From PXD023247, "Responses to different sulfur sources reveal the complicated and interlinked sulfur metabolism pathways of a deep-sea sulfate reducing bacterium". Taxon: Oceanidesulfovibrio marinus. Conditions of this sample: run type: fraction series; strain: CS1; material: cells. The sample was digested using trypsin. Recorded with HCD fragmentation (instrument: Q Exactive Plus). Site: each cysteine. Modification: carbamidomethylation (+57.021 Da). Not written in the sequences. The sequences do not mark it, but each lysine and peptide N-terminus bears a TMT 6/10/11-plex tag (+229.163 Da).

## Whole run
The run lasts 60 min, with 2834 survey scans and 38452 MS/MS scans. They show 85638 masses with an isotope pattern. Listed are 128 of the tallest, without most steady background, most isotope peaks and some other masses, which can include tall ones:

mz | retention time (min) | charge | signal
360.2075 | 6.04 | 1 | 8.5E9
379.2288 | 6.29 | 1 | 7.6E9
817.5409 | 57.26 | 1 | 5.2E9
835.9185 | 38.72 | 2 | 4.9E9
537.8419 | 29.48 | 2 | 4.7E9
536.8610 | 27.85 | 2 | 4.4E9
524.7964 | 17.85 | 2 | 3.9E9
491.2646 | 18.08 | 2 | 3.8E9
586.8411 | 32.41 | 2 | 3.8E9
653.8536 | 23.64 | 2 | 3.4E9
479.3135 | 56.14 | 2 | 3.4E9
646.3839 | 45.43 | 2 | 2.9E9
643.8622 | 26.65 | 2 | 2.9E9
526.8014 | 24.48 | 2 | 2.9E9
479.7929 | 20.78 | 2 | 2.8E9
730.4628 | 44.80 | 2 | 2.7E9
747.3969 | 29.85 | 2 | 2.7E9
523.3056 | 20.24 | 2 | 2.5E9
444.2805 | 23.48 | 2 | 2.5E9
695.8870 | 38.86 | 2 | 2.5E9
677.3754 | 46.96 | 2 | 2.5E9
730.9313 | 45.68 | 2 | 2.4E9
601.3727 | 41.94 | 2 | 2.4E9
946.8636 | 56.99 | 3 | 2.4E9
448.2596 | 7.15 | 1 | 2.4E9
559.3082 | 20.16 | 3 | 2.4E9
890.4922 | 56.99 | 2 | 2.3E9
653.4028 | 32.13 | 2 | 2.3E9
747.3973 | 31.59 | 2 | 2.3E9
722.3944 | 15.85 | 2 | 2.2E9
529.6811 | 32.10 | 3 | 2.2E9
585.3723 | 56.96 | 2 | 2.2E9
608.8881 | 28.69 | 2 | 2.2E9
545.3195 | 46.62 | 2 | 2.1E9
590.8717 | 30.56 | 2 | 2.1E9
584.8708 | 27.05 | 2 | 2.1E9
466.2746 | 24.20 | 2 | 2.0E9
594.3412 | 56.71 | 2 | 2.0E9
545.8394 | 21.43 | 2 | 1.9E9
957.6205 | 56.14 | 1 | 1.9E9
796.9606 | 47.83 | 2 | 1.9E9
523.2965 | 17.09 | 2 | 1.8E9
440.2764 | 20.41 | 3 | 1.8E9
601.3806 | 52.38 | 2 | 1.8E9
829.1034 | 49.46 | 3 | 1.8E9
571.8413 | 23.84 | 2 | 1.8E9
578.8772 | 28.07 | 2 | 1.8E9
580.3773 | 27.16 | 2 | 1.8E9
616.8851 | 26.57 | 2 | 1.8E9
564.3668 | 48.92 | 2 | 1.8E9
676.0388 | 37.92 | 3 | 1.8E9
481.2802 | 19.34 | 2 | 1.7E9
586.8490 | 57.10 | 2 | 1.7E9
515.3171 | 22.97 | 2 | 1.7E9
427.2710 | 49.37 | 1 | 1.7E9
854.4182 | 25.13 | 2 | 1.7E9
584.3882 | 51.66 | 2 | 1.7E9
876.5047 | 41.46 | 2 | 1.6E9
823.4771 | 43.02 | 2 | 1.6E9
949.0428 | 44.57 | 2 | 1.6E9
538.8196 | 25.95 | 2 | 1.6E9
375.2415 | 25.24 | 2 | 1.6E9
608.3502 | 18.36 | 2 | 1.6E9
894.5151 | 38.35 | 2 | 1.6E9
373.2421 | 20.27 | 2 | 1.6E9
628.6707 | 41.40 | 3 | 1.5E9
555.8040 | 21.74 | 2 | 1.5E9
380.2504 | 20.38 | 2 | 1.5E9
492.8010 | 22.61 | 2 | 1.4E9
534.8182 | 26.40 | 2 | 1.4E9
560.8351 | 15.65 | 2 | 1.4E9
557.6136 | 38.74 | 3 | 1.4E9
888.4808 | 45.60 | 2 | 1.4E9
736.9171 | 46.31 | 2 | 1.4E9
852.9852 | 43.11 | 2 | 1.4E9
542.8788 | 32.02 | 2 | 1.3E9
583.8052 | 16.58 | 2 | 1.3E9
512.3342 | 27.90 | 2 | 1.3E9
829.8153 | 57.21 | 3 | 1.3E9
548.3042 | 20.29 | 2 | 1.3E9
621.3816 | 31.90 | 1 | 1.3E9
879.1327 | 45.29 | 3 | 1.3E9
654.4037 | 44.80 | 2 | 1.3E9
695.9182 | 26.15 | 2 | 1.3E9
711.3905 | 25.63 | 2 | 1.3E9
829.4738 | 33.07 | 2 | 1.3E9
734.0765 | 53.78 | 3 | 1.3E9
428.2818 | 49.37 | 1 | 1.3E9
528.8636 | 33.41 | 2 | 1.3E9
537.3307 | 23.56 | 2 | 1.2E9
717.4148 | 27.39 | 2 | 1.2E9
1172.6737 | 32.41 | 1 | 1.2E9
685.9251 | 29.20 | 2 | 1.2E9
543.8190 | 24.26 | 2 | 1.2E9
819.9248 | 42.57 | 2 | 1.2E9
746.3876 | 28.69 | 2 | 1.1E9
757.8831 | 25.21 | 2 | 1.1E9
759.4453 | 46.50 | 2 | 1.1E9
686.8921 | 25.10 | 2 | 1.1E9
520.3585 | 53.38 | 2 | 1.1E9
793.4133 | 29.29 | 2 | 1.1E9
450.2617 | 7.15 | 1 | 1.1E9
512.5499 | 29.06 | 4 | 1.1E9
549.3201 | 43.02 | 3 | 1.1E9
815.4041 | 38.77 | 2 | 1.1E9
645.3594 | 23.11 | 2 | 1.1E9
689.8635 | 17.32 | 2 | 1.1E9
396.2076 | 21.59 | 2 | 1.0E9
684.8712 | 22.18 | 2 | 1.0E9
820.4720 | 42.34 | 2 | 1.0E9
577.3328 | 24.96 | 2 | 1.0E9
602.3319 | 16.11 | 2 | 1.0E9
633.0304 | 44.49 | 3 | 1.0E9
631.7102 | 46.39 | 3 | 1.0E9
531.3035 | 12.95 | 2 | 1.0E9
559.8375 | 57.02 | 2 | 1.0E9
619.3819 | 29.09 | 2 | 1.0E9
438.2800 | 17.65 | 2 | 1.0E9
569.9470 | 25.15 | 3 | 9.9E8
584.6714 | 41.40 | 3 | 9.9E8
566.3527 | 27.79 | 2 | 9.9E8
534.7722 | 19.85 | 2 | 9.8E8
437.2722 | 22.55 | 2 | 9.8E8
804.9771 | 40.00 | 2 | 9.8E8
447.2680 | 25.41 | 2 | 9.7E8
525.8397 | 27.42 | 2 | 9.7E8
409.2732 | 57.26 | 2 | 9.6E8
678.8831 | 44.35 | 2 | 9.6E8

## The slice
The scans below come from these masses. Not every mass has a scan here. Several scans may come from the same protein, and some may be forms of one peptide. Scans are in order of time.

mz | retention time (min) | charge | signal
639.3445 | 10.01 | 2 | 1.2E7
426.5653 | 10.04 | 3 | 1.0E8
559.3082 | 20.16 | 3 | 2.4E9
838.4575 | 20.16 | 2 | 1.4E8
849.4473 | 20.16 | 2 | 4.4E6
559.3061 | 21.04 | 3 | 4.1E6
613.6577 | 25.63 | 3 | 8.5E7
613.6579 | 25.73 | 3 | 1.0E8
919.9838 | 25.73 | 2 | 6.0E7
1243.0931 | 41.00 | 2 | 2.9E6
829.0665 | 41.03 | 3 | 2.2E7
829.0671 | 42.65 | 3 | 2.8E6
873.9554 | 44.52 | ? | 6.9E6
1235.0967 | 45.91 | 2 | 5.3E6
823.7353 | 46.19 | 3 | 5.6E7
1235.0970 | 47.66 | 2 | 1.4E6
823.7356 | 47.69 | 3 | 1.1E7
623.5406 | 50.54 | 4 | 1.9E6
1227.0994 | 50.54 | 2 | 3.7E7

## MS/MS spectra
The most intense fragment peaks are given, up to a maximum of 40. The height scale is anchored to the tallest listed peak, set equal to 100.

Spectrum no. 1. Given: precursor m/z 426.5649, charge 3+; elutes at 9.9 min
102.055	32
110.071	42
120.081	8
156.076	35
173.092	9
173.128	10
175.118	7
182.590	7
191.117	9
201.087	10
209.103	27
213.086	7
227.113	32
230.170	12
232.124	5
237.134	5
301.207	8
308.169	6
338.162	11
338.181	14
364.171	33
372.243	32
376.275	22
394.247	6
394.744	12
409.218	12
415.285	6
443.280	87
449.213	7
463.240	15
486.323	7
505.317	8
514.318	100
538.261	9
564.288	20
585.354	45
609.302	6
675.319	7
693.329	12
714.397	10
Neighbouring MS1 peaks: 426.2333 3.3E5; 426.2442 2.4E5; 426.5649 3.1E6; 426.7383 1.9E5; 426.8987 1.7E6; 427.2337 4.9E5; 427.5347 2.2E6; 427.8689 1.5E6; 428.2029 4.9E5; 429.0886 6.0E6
Top candidate: AAAAAETVHAH - very high, 99%
From: Rubrerythrin family protein (DQK91_17010, A0A6P1ZDZ5)
Identified fragments: 514.318 b4, 443.280 b3, 585.354 b5, 110.071 H immonium, 156.076 y1, 364.171 y3, 227.113 y2, 102.055 E immonium, 372.243 b2, 209.103 y2-H2O, 564.288 y5, 463.240 y4, 338.181 int. TVH, 693.329 y6, 230.170 whole tag, 409.218 int. TVHA, 338.162 y6-H2O++, 714.397 b6, 201.087 int. AE, 173.092 int. AE-CO, 301.207 b1, 486.323 a4, 182.590 y3++, 675.319 y6-H2O, 308.169 int. VHA, 415.285 a3, 232.124 y4++, 237.134 int. VH

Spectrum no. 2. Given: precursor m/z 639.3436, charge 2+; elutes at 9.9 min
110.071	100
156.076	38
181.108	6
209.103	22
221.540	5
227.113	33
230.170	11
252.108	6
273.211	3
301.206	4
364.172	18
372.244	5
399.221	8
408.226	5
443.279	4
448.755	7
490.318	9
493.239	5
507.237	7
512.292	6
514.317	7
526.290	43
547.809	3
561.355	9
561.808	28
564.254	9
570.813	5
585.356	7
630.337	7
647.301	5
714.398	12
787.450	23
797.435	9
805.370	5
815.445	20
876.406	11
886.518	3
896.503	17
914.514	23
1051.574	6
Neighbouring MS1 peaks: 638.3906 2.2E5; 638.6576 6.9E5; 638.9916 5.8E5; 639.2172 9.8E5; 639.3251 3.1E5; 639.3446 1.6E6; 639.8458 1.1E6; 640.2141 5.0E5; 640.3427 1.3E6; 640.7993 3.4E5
The same neutral mass as scan 1, at another charge and at about the same time. Recurring here: scan 1's b2, b3, b4, b5, b6, y1, y2 and y3.
Top candidate: AAAAAETVHAH - very high, 99%
From: Rubrerythrin family protein (DQK91_17010, A0A6P1ZDZ5)
Identified fragments: 110.071 H immonium, 526.290 b9++, 156.076 y1, 227.113 y2, 561.808 b10++, 787.450 a7, 914.514 b8, 209.103 y2-H2O, 815.445 b7, 364.172 y3, 896.503 b8-H2O, 714.398 b6, 230.170 whole tag, 797.435 b7-H2O, 630.337 precursor-H2O++, 514.317 b4, 585.356 b5, 1051.574 b9, 372.244 b2, 301.206 b1, 443.279 b3, 273.211 a1, 886.518 a8

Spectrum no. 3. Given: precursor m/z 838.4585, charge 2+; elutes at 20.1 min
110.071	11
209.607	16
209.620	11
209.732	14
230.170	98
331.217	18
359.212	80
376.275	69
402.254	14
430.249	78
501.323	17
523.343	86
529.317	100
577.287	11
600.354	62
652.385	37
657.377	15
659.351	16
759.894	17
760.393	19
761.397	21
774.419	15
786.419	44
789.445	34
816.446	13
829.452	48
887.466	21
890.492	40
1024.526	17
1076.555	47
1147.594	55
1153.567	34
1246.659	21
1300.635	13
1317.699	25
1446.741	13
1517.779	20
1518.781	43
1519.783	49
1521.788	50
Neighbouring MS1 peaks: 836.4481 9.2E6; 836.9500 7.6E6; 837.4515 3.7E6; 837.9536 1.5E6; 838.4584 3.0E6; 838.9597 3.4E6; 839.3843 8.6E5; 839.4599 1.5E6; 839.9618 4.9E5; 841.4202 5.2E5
Top candidate: EAVAGETHEFK - very high, 99%
From: Rubrerythrin family protein (DQK91_17010, A0A6P1ZDZ5)
Identified fragments: 529.317 b3, 230.170 whole tag, 523.343 y2, 359.212 b1, 430.249 b2, 376.275 y1, 600.354 b4, 1147.594 y8, 829.452 precursor-H2O++, 1076.555 y7, 786.419 b6, 890.492 y5, 652.385 y3, 1153.567 b9, 789.445 y4, 1317.699 y10, 887.466 b7, 1246.659 y9, 331.217 a1, 501.323 a3, 1024.526 b8, 659.351 y10++, 657.377 b5, 402.254 a2, 1300.635 b10, 577.287 b9++, 110.071 H immonium

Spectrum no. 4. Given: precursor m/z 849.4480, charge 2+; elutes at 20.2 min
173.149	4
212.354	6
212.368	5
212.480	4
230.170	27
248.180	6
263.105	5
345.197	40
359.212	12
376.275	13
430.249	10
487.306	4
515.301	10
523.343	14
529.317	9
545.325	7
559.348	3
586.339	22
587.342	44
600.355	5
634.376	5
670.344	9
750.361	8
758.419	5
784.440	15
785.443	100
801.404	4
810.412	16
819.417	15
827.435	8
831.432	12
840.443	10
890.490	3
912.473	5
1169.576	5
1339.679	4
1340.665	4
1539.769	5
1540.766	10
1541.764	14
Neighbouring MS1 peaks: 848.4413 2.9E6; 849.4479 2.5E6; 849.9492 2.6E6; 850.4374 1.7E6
Against scan 3, the neutral mass is about 21.98 Da heavier. Shared peaks include that scan's b1, b2, b3, b4, y1, y2 and y5. Shifted by that mass, divided by the ion's charge: scan 3's y8 to 1169.576, y10 to 1339.679, y10++ to 670.344.
Top candidate: EAVAGETHEFK + a sodium ion in place of a proton (+21.982 Da) (site open) - high, 90%
From: Rubrerythrin family protein (DQK91_17010, A0A6P1ZDZ5)
Identified fragments: 230.170 whole tag, 523.343 y2, 376.275 y1, 359.212 b1, 430.249 b2, 840.443 precursor-H2O++, 670.344 y10++, 529.317 b3, 600.355 b4, 634.376 y3-H2O, 1169.576 y8, 1339.679 y10, 890.490 y5

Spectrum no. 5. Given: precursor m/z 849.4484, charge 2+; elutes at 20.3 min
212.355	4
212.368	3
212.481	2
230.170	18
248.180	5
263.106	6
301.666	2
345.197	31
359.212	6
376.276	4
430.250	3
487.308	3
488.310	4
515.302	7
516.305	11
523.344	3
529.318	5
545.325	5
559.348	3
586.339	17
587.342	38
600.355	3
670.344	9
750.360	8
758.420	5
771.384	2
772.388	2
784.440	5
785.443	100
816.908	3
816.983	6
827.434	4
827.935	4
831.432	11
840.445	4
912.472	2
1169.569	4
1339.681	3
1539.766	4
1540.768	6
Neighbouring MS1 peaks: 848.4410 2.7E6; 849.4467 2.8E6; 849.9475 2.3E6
Top candidate: EAVAGETHEFK and a sodium ion in place of a proton (+21.982 Da), position not fixed by the fragments - low, 40%
From: Rubrerythrin family protein (DQK91_17010, A0A6P1ZDZ5), if the peptide is right
Identified fragments: 230.170 whole tag, 670.344 y10++, 359.212 b1, 529.318 b3, 840.445 precursor-H2O++, 376.276 y1, 1169.569 y8, 430.250 b2, 523.344 y2, 1339.681 y10, 600.355 b4, 912.472 y5

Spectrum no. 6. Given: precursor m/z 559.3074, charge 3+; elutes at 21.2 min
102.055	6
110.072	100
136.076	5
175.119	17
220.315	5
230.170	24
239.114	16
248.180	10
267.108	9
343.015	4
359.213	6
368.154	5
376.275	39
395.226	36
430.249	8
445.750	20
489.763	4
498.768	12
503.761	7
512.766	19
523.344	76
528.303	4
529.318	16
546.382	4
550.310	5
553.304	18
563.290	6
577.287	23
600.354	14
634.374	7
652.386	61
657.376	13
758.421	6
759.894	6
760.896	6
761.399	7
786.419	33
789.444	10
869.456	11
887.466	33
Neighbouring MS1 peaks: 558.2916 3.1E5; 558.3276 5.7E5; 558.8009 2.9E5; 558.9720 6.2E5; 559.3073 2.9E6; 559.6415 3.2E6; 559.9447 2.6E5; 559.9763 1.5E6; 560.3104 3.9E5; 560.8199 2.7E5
The same neutral mass as scan 3, in a different charge state. The peaks in common include that scan's b5, b6, b7, b9++, y1, y2, y3 and y4.
Top candidate: EAVAGETHEFK - very high, 99%
From: Rubrerythrin family protein (DQK91_17010, A0A6P1ZDZ5)
Identified fragments: 110.072 H immonium, 523.344 y2, 652.386 y3, 376.275 y1, 395.226 y4++, 887.466 b7, 786.419 b6, 230.170 whole tag, 577.287 b9++, 445.750 y5++, 512.766 b8++, 553.304 precursor-H2O+++, 239.114 int. TH, 529.318 b3, 600.354 b4, 657.376 b5, 869.456 b7-H2O, 789.444 y4, 267.108 int. HE, 430.249 b2, 503.761 b8-H2O++, 634.374 y3-H2O, 758.421 a6, 102.055 E immonium, 359.213 b1, 368.154 int. ETH

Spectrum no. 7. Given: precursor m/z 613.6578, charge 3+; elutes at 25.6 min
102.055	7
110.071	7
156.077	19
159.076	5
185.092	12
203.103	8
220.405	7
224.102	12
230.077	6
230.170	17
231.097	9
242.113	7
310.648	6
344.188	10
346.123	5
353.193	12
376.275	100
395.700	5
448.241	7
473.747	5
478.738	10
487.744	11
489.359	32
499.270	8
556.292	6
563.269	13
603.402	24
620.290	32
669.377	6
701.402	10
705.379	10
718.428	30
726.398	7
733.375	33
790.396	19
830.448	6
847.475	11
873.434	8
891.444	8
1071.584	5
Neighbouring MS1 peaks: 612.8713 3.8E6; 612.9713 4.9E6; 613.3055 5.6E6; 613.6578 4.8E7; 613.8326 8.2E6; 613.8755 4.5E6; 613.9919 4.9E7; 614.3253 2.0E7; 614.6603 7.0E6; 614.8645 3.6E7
Top candidate: AM(ox)N(deam)GIGTTEDNLK - very high, 99%
From: Rubrerythrin family protein (DQK91_17010, A0A6P1ZDZ5)
Identified fragments: 376.275 y1, 733.375 b5, 489.359 y2, 620.290 b4, 718.428 y4, 603.402 y3, 790.396 b6, 230.170 whole tag, 563.269 b3, 185.092 int. TT-H2O, 847.475 y5, 705.379 a5, 701.402 y4-NH3, 231.097 int. TE, 891.444 b7, 203.103 int. TT, 873.434 b7-H2O, 499.270 b3-CH4SO, 102.055 E immonium, 726.398 b6-CH4SO, 448.241 b2, 830.448 y5-NH3, 669.377 b5-CH4SO, 556.292 b4-CH4SO, 230.077 int. DN, 346.123 int. TED, 159.076 int. GT

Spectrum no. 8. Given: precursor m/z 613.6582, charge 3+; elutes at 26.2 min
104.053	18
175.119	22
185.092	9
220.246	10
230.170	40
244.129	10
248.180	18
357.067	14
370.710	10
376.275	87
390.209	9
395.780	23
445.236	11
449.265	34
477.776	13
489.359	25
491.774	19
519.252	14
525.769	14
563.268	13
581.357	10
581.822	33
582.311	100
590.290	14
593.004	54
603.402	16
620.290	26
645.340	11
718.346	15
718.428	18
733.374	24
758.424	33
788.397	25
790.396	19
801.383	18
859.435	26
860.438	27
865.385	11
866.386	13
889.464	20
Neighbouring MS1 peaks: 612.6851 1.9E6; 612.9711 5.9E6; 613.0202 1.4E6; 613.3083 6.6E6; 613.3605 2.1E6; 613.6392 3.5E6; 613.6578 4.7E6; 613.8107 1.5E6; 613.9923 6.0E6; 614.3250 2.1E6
Same precursor as scan 7. The peaks in common include that scan's b3, b4, b5, b6, y1, y2, y3 and y4.
Top candidate: AM(ox)N(deam)GIGTTEDNLK - very high, 98%
From: Rubrerythrin family protein (DQK91_17010, A0A6P1ZDZ5)
Identified fragments: 376.275 y1, 230.170 whole tag, 620.290 b4, 489.359 y2, 733.374 b5, 790.396 b6, 104.053 M immonium, 718.428 y4, 603.402 y3, 563.268 b3

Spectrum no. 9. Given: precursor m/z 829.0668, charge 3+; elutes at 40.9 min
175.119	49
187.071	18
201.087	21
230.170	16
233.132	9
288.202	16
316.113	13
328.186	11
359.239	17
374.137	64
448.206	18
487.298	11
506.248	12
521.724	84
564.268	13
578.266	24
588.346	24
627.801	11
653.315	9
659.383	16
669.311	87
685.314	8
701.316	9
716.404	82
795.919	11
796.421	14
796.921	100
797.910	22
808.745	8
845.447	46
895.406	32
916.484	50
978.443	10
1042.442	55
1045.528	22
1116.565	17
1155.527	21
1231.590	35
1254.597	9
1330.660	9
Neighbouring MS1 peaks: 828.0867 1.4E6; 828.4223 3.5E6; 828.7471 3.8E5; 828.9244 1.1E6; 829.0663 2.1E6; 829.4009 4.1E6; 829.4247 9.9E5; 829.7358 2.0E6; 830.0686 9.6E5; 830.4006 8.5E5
Top candidate: EM(ox)YPEM(ox)IVDAEAEGATQALR - very high, 99%
From: Rubrerythrin family protein (DQK91_17010, A0A6P1ZDZ5)
Identified fragments: 669.311 b3, 716.404 y7, 374.137 int. PEM(ox), 1042.442 b6, 916.484 y9, 175.119 y1, 845.447 y8, 1231.590 y12, 895.406 b5, 588.346 y5, 1045.528 y10, 201.087 int. AE, 1155.527 b7, 187.071 int. DA, 359.239 y3, 1116.565 y11, 659.383 y6, 288.202 y2, 230.170 whole tag, 316.113 int. DAE, 506.248 b2, 487.298 y4, 328.186 int. IVD, 978.443 b6-CH4SO, 1330.660 y13, 1254.597 b8, 701.316 int. PEM(ox)IVD

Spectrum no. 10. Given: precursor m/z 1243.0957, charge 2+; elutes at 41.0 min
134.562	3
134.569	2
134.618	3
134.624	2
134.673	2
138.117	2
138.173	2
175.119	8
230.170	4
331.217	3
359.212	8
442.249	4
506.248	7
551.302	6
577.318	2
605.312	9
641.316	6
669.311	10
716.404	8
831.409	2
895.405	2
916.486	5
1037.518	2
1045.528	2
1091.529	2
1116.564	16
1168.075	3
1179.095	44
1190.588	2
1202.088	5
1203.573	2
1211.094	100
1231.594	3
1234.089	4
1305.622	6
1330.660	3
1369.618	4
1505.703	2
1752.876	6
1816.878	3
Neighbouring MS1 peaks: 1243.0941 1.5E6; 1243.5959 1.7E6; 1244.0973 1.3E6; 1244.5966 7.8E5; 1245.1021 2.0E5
Same neutral mass as scan 9, at another charge and at about the same time. Recurring here: scan 9's b5, y1, y7, y9, y10, y11, y12 and y13.
Top candidate: EM(ox)YPEM(ox)IVDAEAEGATQALR - very high, 99%
From: Rubrerythrin family protein (DQK91_17010, A0A6P1ZDZ5)
Identified fragments: 1211.094 precursor-CH4SO++, 1116.564 y11, 669.311 b3, 605.312 b3-CH4SO, 359.212 b1, 716.404 y7, 175.119 y1, 506.248 b2, 641.316 a3, 1752.876 y17-CH4SO, 1305.622 b9-CH4SO, 916.486 y9, 442.249 b2-CH4SO, 230.170 whole tag, 1234.089 precursor-H2O++, 1369.618 b9, 331.217 a1, 1816.878 y17, 1231.594 y12, 1330.660 y13, 1045.528 y10, 895.405 b5, 1091.529 b7-CH4SO, 1190.588 b8-CH4SO, 831.409 b5-CH4SO, 1505.703 b11-CH4SO

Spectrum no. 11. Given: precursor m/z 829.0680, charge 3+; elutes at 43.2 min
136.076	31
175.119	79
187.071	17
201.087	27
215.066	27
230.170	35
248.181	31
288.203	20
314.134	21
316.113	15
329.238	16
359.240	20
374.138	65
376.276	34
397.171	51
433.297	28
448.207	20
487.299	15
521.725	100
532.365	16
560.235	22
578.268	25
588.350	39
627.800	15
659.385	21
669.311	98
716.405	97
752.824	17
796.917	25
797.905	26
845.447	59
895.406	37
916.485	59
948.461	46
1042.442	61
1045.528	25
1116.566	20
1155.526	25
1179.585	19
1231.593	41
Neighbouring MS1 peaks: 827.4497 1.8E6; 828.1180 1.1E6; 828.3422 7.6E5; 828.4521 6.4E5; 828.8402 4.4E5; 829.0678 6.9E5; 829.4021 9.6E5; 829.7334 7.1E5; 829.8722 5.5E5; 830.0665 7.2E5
The same precursor as scan 9, but 2 min later. The peaks in common include scan 9's y5, y6, y7, y8, y9, y10, y11 and y12.
Top candidate: EM(ox)YPEM(ox)IVDAEAEGATQALR - very high, 99%
From: Rubrerythrin family protein (DQK91_17010, A0A6P1ZDZ5)
Identified fragments: 669.311 b3, 716.405 y7, 175.119 y1, 374.138 int. PEM(ox), 1042.442 b6, 845.447 y8, 916.485 y9, 1231.593 y12, 588.350 y5, 895.406 b5, 230.170 whole tag, 136.076 Y immonium, 201.087 int. AE, 1045.528 y10, 1155.526 b7, 659.385 y6, 359.240 y3, 288.203 y2, 1116.566 y11, 187.071 int. DA, 487.299 y4, 316.113 int. DAE

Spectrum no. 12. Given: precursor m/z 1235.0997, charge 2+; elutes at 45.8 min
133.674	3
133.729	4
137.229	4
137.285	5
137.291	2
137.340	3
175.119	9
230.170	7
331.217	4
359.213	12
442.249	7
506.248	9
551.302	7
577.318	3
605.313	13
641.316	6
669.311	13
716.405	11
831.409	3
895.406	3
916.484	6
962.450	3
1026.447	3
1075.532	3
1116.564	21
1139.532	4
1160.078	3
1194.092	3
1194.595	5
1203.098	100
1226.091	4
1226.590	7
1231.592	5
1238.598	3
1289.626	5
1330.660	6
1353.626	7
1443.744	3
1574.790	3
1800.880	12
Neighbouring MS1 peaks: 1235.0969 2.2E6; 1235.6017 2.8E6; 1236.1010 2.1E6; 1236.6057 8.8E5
Against scan 10, the neutral mass is about 15.99 Da lighter. The peaks in common include scan 10's b3, b5, y1, y7, y9, y11, y12 and y13. Moved by the same mass: scan 10's b9 to 1353.626, y17 to 1800.880.
Top candidate: EM(ox)YPEMIVDAEAEGATQALR - very high, 99%
From: Rubrerythrin family protein (DQK91_17010, A0A6P1ZDZ5)
Identified fragments: 1203.098 precursor-CH4SO++, 1116.564 y11, 669.311 b3, 605.313 b3-CH4SO, 1800.880 y17, 359.213 b1, 716.405 y7, 506.248 b2, 175.119 y1, 1353.626 b9, 442.249 b2-CH4SO, 230.170 whole tag, 1226.590 precursor-NH3++, 641.316 a3, 916.484 y9, 1330.660 y13, 1289.626 b9-CH4SO, 1231.592 y12, 331.217 a1, 1139.532 b7, 1226.091 precursor-H2O++, 1443.744 y14, 895.406 b5, 831.409 b5-CH4SO, 1238.598 b8, 1026.447 b6, 1574.790 y15, 962.450 b6-CH4SO, 1075.532 b7-CH4SO

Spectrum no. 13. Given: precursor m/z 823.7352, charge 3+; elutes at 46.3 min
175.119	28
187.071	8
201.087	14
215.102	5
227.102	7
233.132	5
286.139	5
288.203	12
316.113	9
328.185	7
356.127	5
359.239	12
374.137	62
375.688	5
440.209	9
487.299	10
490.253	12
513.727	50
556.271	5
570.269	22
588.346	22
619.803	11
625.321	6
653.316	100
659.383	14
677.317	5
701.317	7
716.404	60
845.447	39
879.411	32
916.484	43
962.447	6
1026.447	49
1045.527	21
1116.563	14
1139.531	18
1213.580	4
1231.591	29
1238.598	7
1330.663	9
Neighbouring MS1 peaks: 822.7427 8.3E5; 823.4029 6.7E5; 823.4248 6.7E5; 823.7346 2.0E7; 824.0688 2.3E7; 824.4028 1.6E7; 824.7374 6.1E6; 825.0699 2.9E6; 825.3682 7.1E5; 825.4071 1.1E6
Same neutral mass as scan 12, at another charge and at about the same time. A modification may sit on another residue here, which would move the fragments between the two sites. Recurring here: scan 12's b7, b8, y1, y7, y9, y11, y12 and y13.
Top candidate: EMYPEM(ox)IVDAEAEGATQALR - very high, 99%
From: Rubrerythrin family protein (DQK91_17010, A0A6P1ZDZ5)
Identified fragments: 653.316 b3, 374.137 int. PEM(ox), 716.404 y7, 1026.447 b6, 916.484 y9, 845.447 y8, 879.411 b5, 1231.591 y12, 175.119 y1, 588.346 y5, 1045.527 y10, 1139.531 b7, 1116.563 y11, 201.087 int. AE, 659.383 y6, 359.239 y3, 490.253 b2, 288.203 y2, 487.299 y4, 316.113 int. DAE, 1330.663 y13, 187.071 int. DA, 701.317 int. PEM(ox)IVD, 328.185 int. IVD, 1238.598 b8, 227.102 int. PE, 625.321 a3, 962.447 b6-CH4SO, 286.139 int. VDA, 356.127 int. PEM(ox)-H2O, 215.102 int. VD, 1213.580 y12-H2O

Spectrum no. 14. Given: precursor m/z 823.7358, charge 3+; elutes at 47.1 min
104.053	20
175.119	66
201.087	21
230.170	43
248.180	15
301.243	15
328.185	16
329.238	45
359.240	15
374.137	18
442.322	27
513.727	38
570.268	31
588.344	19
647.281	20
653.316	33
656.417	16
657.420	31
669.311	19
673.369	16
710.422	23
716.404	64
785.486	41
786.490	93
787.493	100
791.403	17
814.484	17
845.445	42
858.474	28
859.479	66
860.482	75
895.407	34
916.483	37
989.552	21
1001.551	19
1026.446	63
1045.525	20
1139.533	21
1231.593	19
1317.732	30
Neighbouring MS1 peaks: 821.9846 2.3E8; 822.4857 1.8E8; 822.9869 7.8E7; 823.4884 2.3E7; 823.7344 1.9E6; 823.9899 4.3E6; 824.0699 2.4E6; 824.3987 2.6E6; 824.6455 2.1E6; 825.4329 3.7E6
The same neutral mass as scan 12, in a different charge state. Recurring here: that scan's b3, b5, b6, b7, y1, y7, y9 and y12.
Top candidate: EM(ox)YPEMIVDAEAEGATQALR - very high, 98%
From: Rubrerythrin family protein (DQK91_17010, A0A6P1ZDZ5)
Identified fragments: 175.119 y1, 716.404 y7, 1026.446 b6, 230.170 whole tag, 845.445 y8, 916.483 y9, 895.407 b5, 1139.533 b7, 1045.525 y10, 104.053 M immonium, 588.344 y5, 1231.593 y12, 669.311 b3, 328.185 int. IVD, 359.240 y3

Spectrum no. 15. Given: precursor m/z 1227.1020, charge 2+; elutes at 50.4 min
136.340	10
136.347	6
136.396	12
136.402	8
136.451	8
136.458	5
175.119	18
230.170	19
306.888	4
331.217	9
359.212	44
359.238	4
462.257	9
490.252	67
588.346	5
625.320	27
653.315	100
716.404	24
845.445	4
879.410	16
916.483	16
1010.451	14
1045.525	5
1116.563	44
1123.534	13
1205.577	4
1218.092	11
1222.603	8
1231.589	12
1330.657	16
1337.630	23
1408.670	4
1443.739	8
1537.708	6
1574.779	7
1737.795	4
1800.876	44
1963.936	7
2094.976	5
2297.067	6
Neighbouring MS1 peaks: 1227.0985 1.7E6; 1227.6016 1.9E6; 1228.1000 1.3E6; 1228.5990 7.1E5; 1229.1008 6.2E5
Compared with scan 13, the neutral mass is about 15.99 Da lighter. Shared peaks include that scan's y5, y7, y8, y9, y10, y11, y12 and y13. Shifted by that mass: scan 13's b6 to 1010.451, b7 to 1123.534, b8 to 1222.603.
Top candidate: EMYPEMIVDAEAEGATQALR - very high, 99%
From: Rubrerythrin family protein (DQK91_17010, A0A6P1ZDZ5)
Identified fragments: 653.315 b3, 490.252 b2, 1116.563 y11, 1800.876 y17, 359.212 b1, 625.320 a3, 716.404 y7, 1337.630 b9, 230.170 whole tag, 175.119 y1, 879.410 b5, 1330.657 y13, 916.483 y9, 1010.451 b6, 1123.534 b7, 1231.589 y12, 1218.092 precursor-H2O++, 331.217 a1, 462.257 a2, 1443.739 y14, 1222.603 b8, 1574.779 y15, 1963.936 y18, 1537.708 b11, 1045.525 y10, 588.346 y5, 359.238 y3, 1737.795 b13, 845.445 y8, 1408.670 b10

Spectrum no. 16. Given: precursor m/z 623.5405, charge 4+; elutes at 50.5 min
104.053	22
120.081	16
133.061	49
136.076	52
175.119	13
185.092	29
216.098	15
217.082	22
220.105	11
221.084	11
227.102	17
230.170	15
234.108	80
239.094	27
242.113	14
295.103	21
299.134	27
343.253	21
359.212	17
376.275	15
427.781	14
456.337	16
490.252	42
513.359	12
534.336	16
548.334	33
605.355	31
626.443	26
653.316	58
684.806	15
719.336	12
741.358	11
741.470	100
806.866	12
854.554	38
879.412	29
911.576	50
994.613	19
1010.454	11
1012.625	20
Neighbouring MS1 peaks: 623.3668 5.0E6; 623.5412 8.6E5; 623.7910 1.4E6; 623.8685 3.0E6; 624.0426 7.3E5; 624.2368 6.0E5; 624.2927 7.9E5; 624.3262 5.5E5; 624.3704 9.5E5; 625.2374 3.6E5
Top candidate: EMYPEMIVDAEAEGATQALR and a calcium ion in place of two protons (+37.947 Da), position not fixed by the fragments - low, 40%
From: Rubrerythrin family protein (DQK91_17010, A0A6P1ZDZ5), if the peptide is right
Identified fragments: 653.316 b3, 136.076 Y immonium, 490.252 b2, 879.412 b5, 104.053 M immonium, 359.212 b1, 684.806 y13++, 230.170 whole tag, 175.119 y1, 806.866 y15++, 1010.454 b6

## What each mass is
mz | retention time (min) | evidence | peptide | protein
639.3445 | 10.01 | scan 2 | AAAAAETVHAH | Rubrerythrin family protein (A0A6P1ZDZ5)
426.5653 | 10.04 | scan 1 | AAAAAETVHAH | Rubrerythrin family protein (A0A6P1ZDZ5)
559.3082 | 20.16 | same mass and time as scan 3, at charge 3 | EAVAGETHEFK | Rubrerythrin family protein (A0A6P1ZDZ5)
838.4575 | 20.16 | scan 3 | EAVAGETHEFK | Rubrerythrin family protein (A0A6P1ZDZ5)
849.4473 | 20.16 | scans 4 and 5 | EAVAGETHEFK, carrying a sodium ion in place of a proton (+21.982 Da) at an undetermined site | Rubrerythrin family protein (A0A6P1ZDZ5)
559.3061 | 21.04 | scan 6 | EAVAGETHEFK | Rubrerythrin family protein (A0A6P1ZDZ5)
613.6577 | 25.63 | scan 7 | AM(ox)N(deam)GIGTTEDNLK | Rubrerythrin family protein (A0A6P1ZDZ5)
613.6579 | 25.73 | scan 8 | AM(ox)N(deam)GIGTTEDNLK | Rubrerythrin family protein (A0A6P1ZDZ5)
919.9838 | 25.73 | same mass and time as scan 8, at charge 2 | AM(ox)N(deam)GIGTTEDNLK | Rubrerythrin family protein (A0A6P1ZDZ5)
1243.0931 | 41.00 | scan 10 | EM(ox)YPEM(ox)IVDAEAEGATQALR | Rubrerythrin family protein (A0A6P1ZDZ5)
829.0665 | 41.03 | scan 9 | EM(ox)YPEM(ox)IVDAEAEGATQALR | Rubrerythrin family protein (A0A6P1ZDZ5)
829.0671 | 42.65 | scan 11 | EM(ox)YPEM(ox)IVDAEAEGATQALR | Rubrerythrin family protein (A0A6P1ZDZ5)
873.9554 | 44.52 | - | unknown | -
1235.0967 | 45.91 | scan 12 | EM(ox)YPEMIVDAEAEGATQALR | Rubrerythrin family protein (A0A6P1ZDZ5)
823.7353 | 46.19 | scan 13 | EMYPEM(ox)IVDAEAEGATQALR | Rubrerythrin family protein (A0A6P1ZDZ5)
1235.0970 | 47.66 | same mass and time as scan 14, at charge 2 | EM(ox)YPEMIVDAEAEGATQALR | Rubrerythrin family protein (A0A6P1ZDZ5)
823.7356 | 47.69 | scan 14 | EM(ox)YPEMIVDAEAEGATQALR | Rubrerythrin family protein (A0A6P1ZDZ5)
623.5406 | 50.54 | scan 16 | EMYPEMIVDAEAEGATQALR with a calcium ion in place of two protons (+37.947 Da) (unlocalised) (only a guess) | Rubrerythrin family protein (A0A6P1ZDZ5), if the peptide is right
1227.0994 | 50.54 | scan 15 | EMYPEMIVDAEAEGATQALR | Rubrerythrin family protein (A0A6P1ZDZ5)

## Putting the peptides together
- Scans 1, 2, 3, 4, 6, 7, 8, 9, 10, 11, 12, 13, 14 and 15: 4 peptides of Rubrerythrin family protein (DQK91_17010, A0A6P1ZDZ5). These scans cover residues 43-53 and 58-101 of its 164 residues. Scans 5 and 16 may belong here too.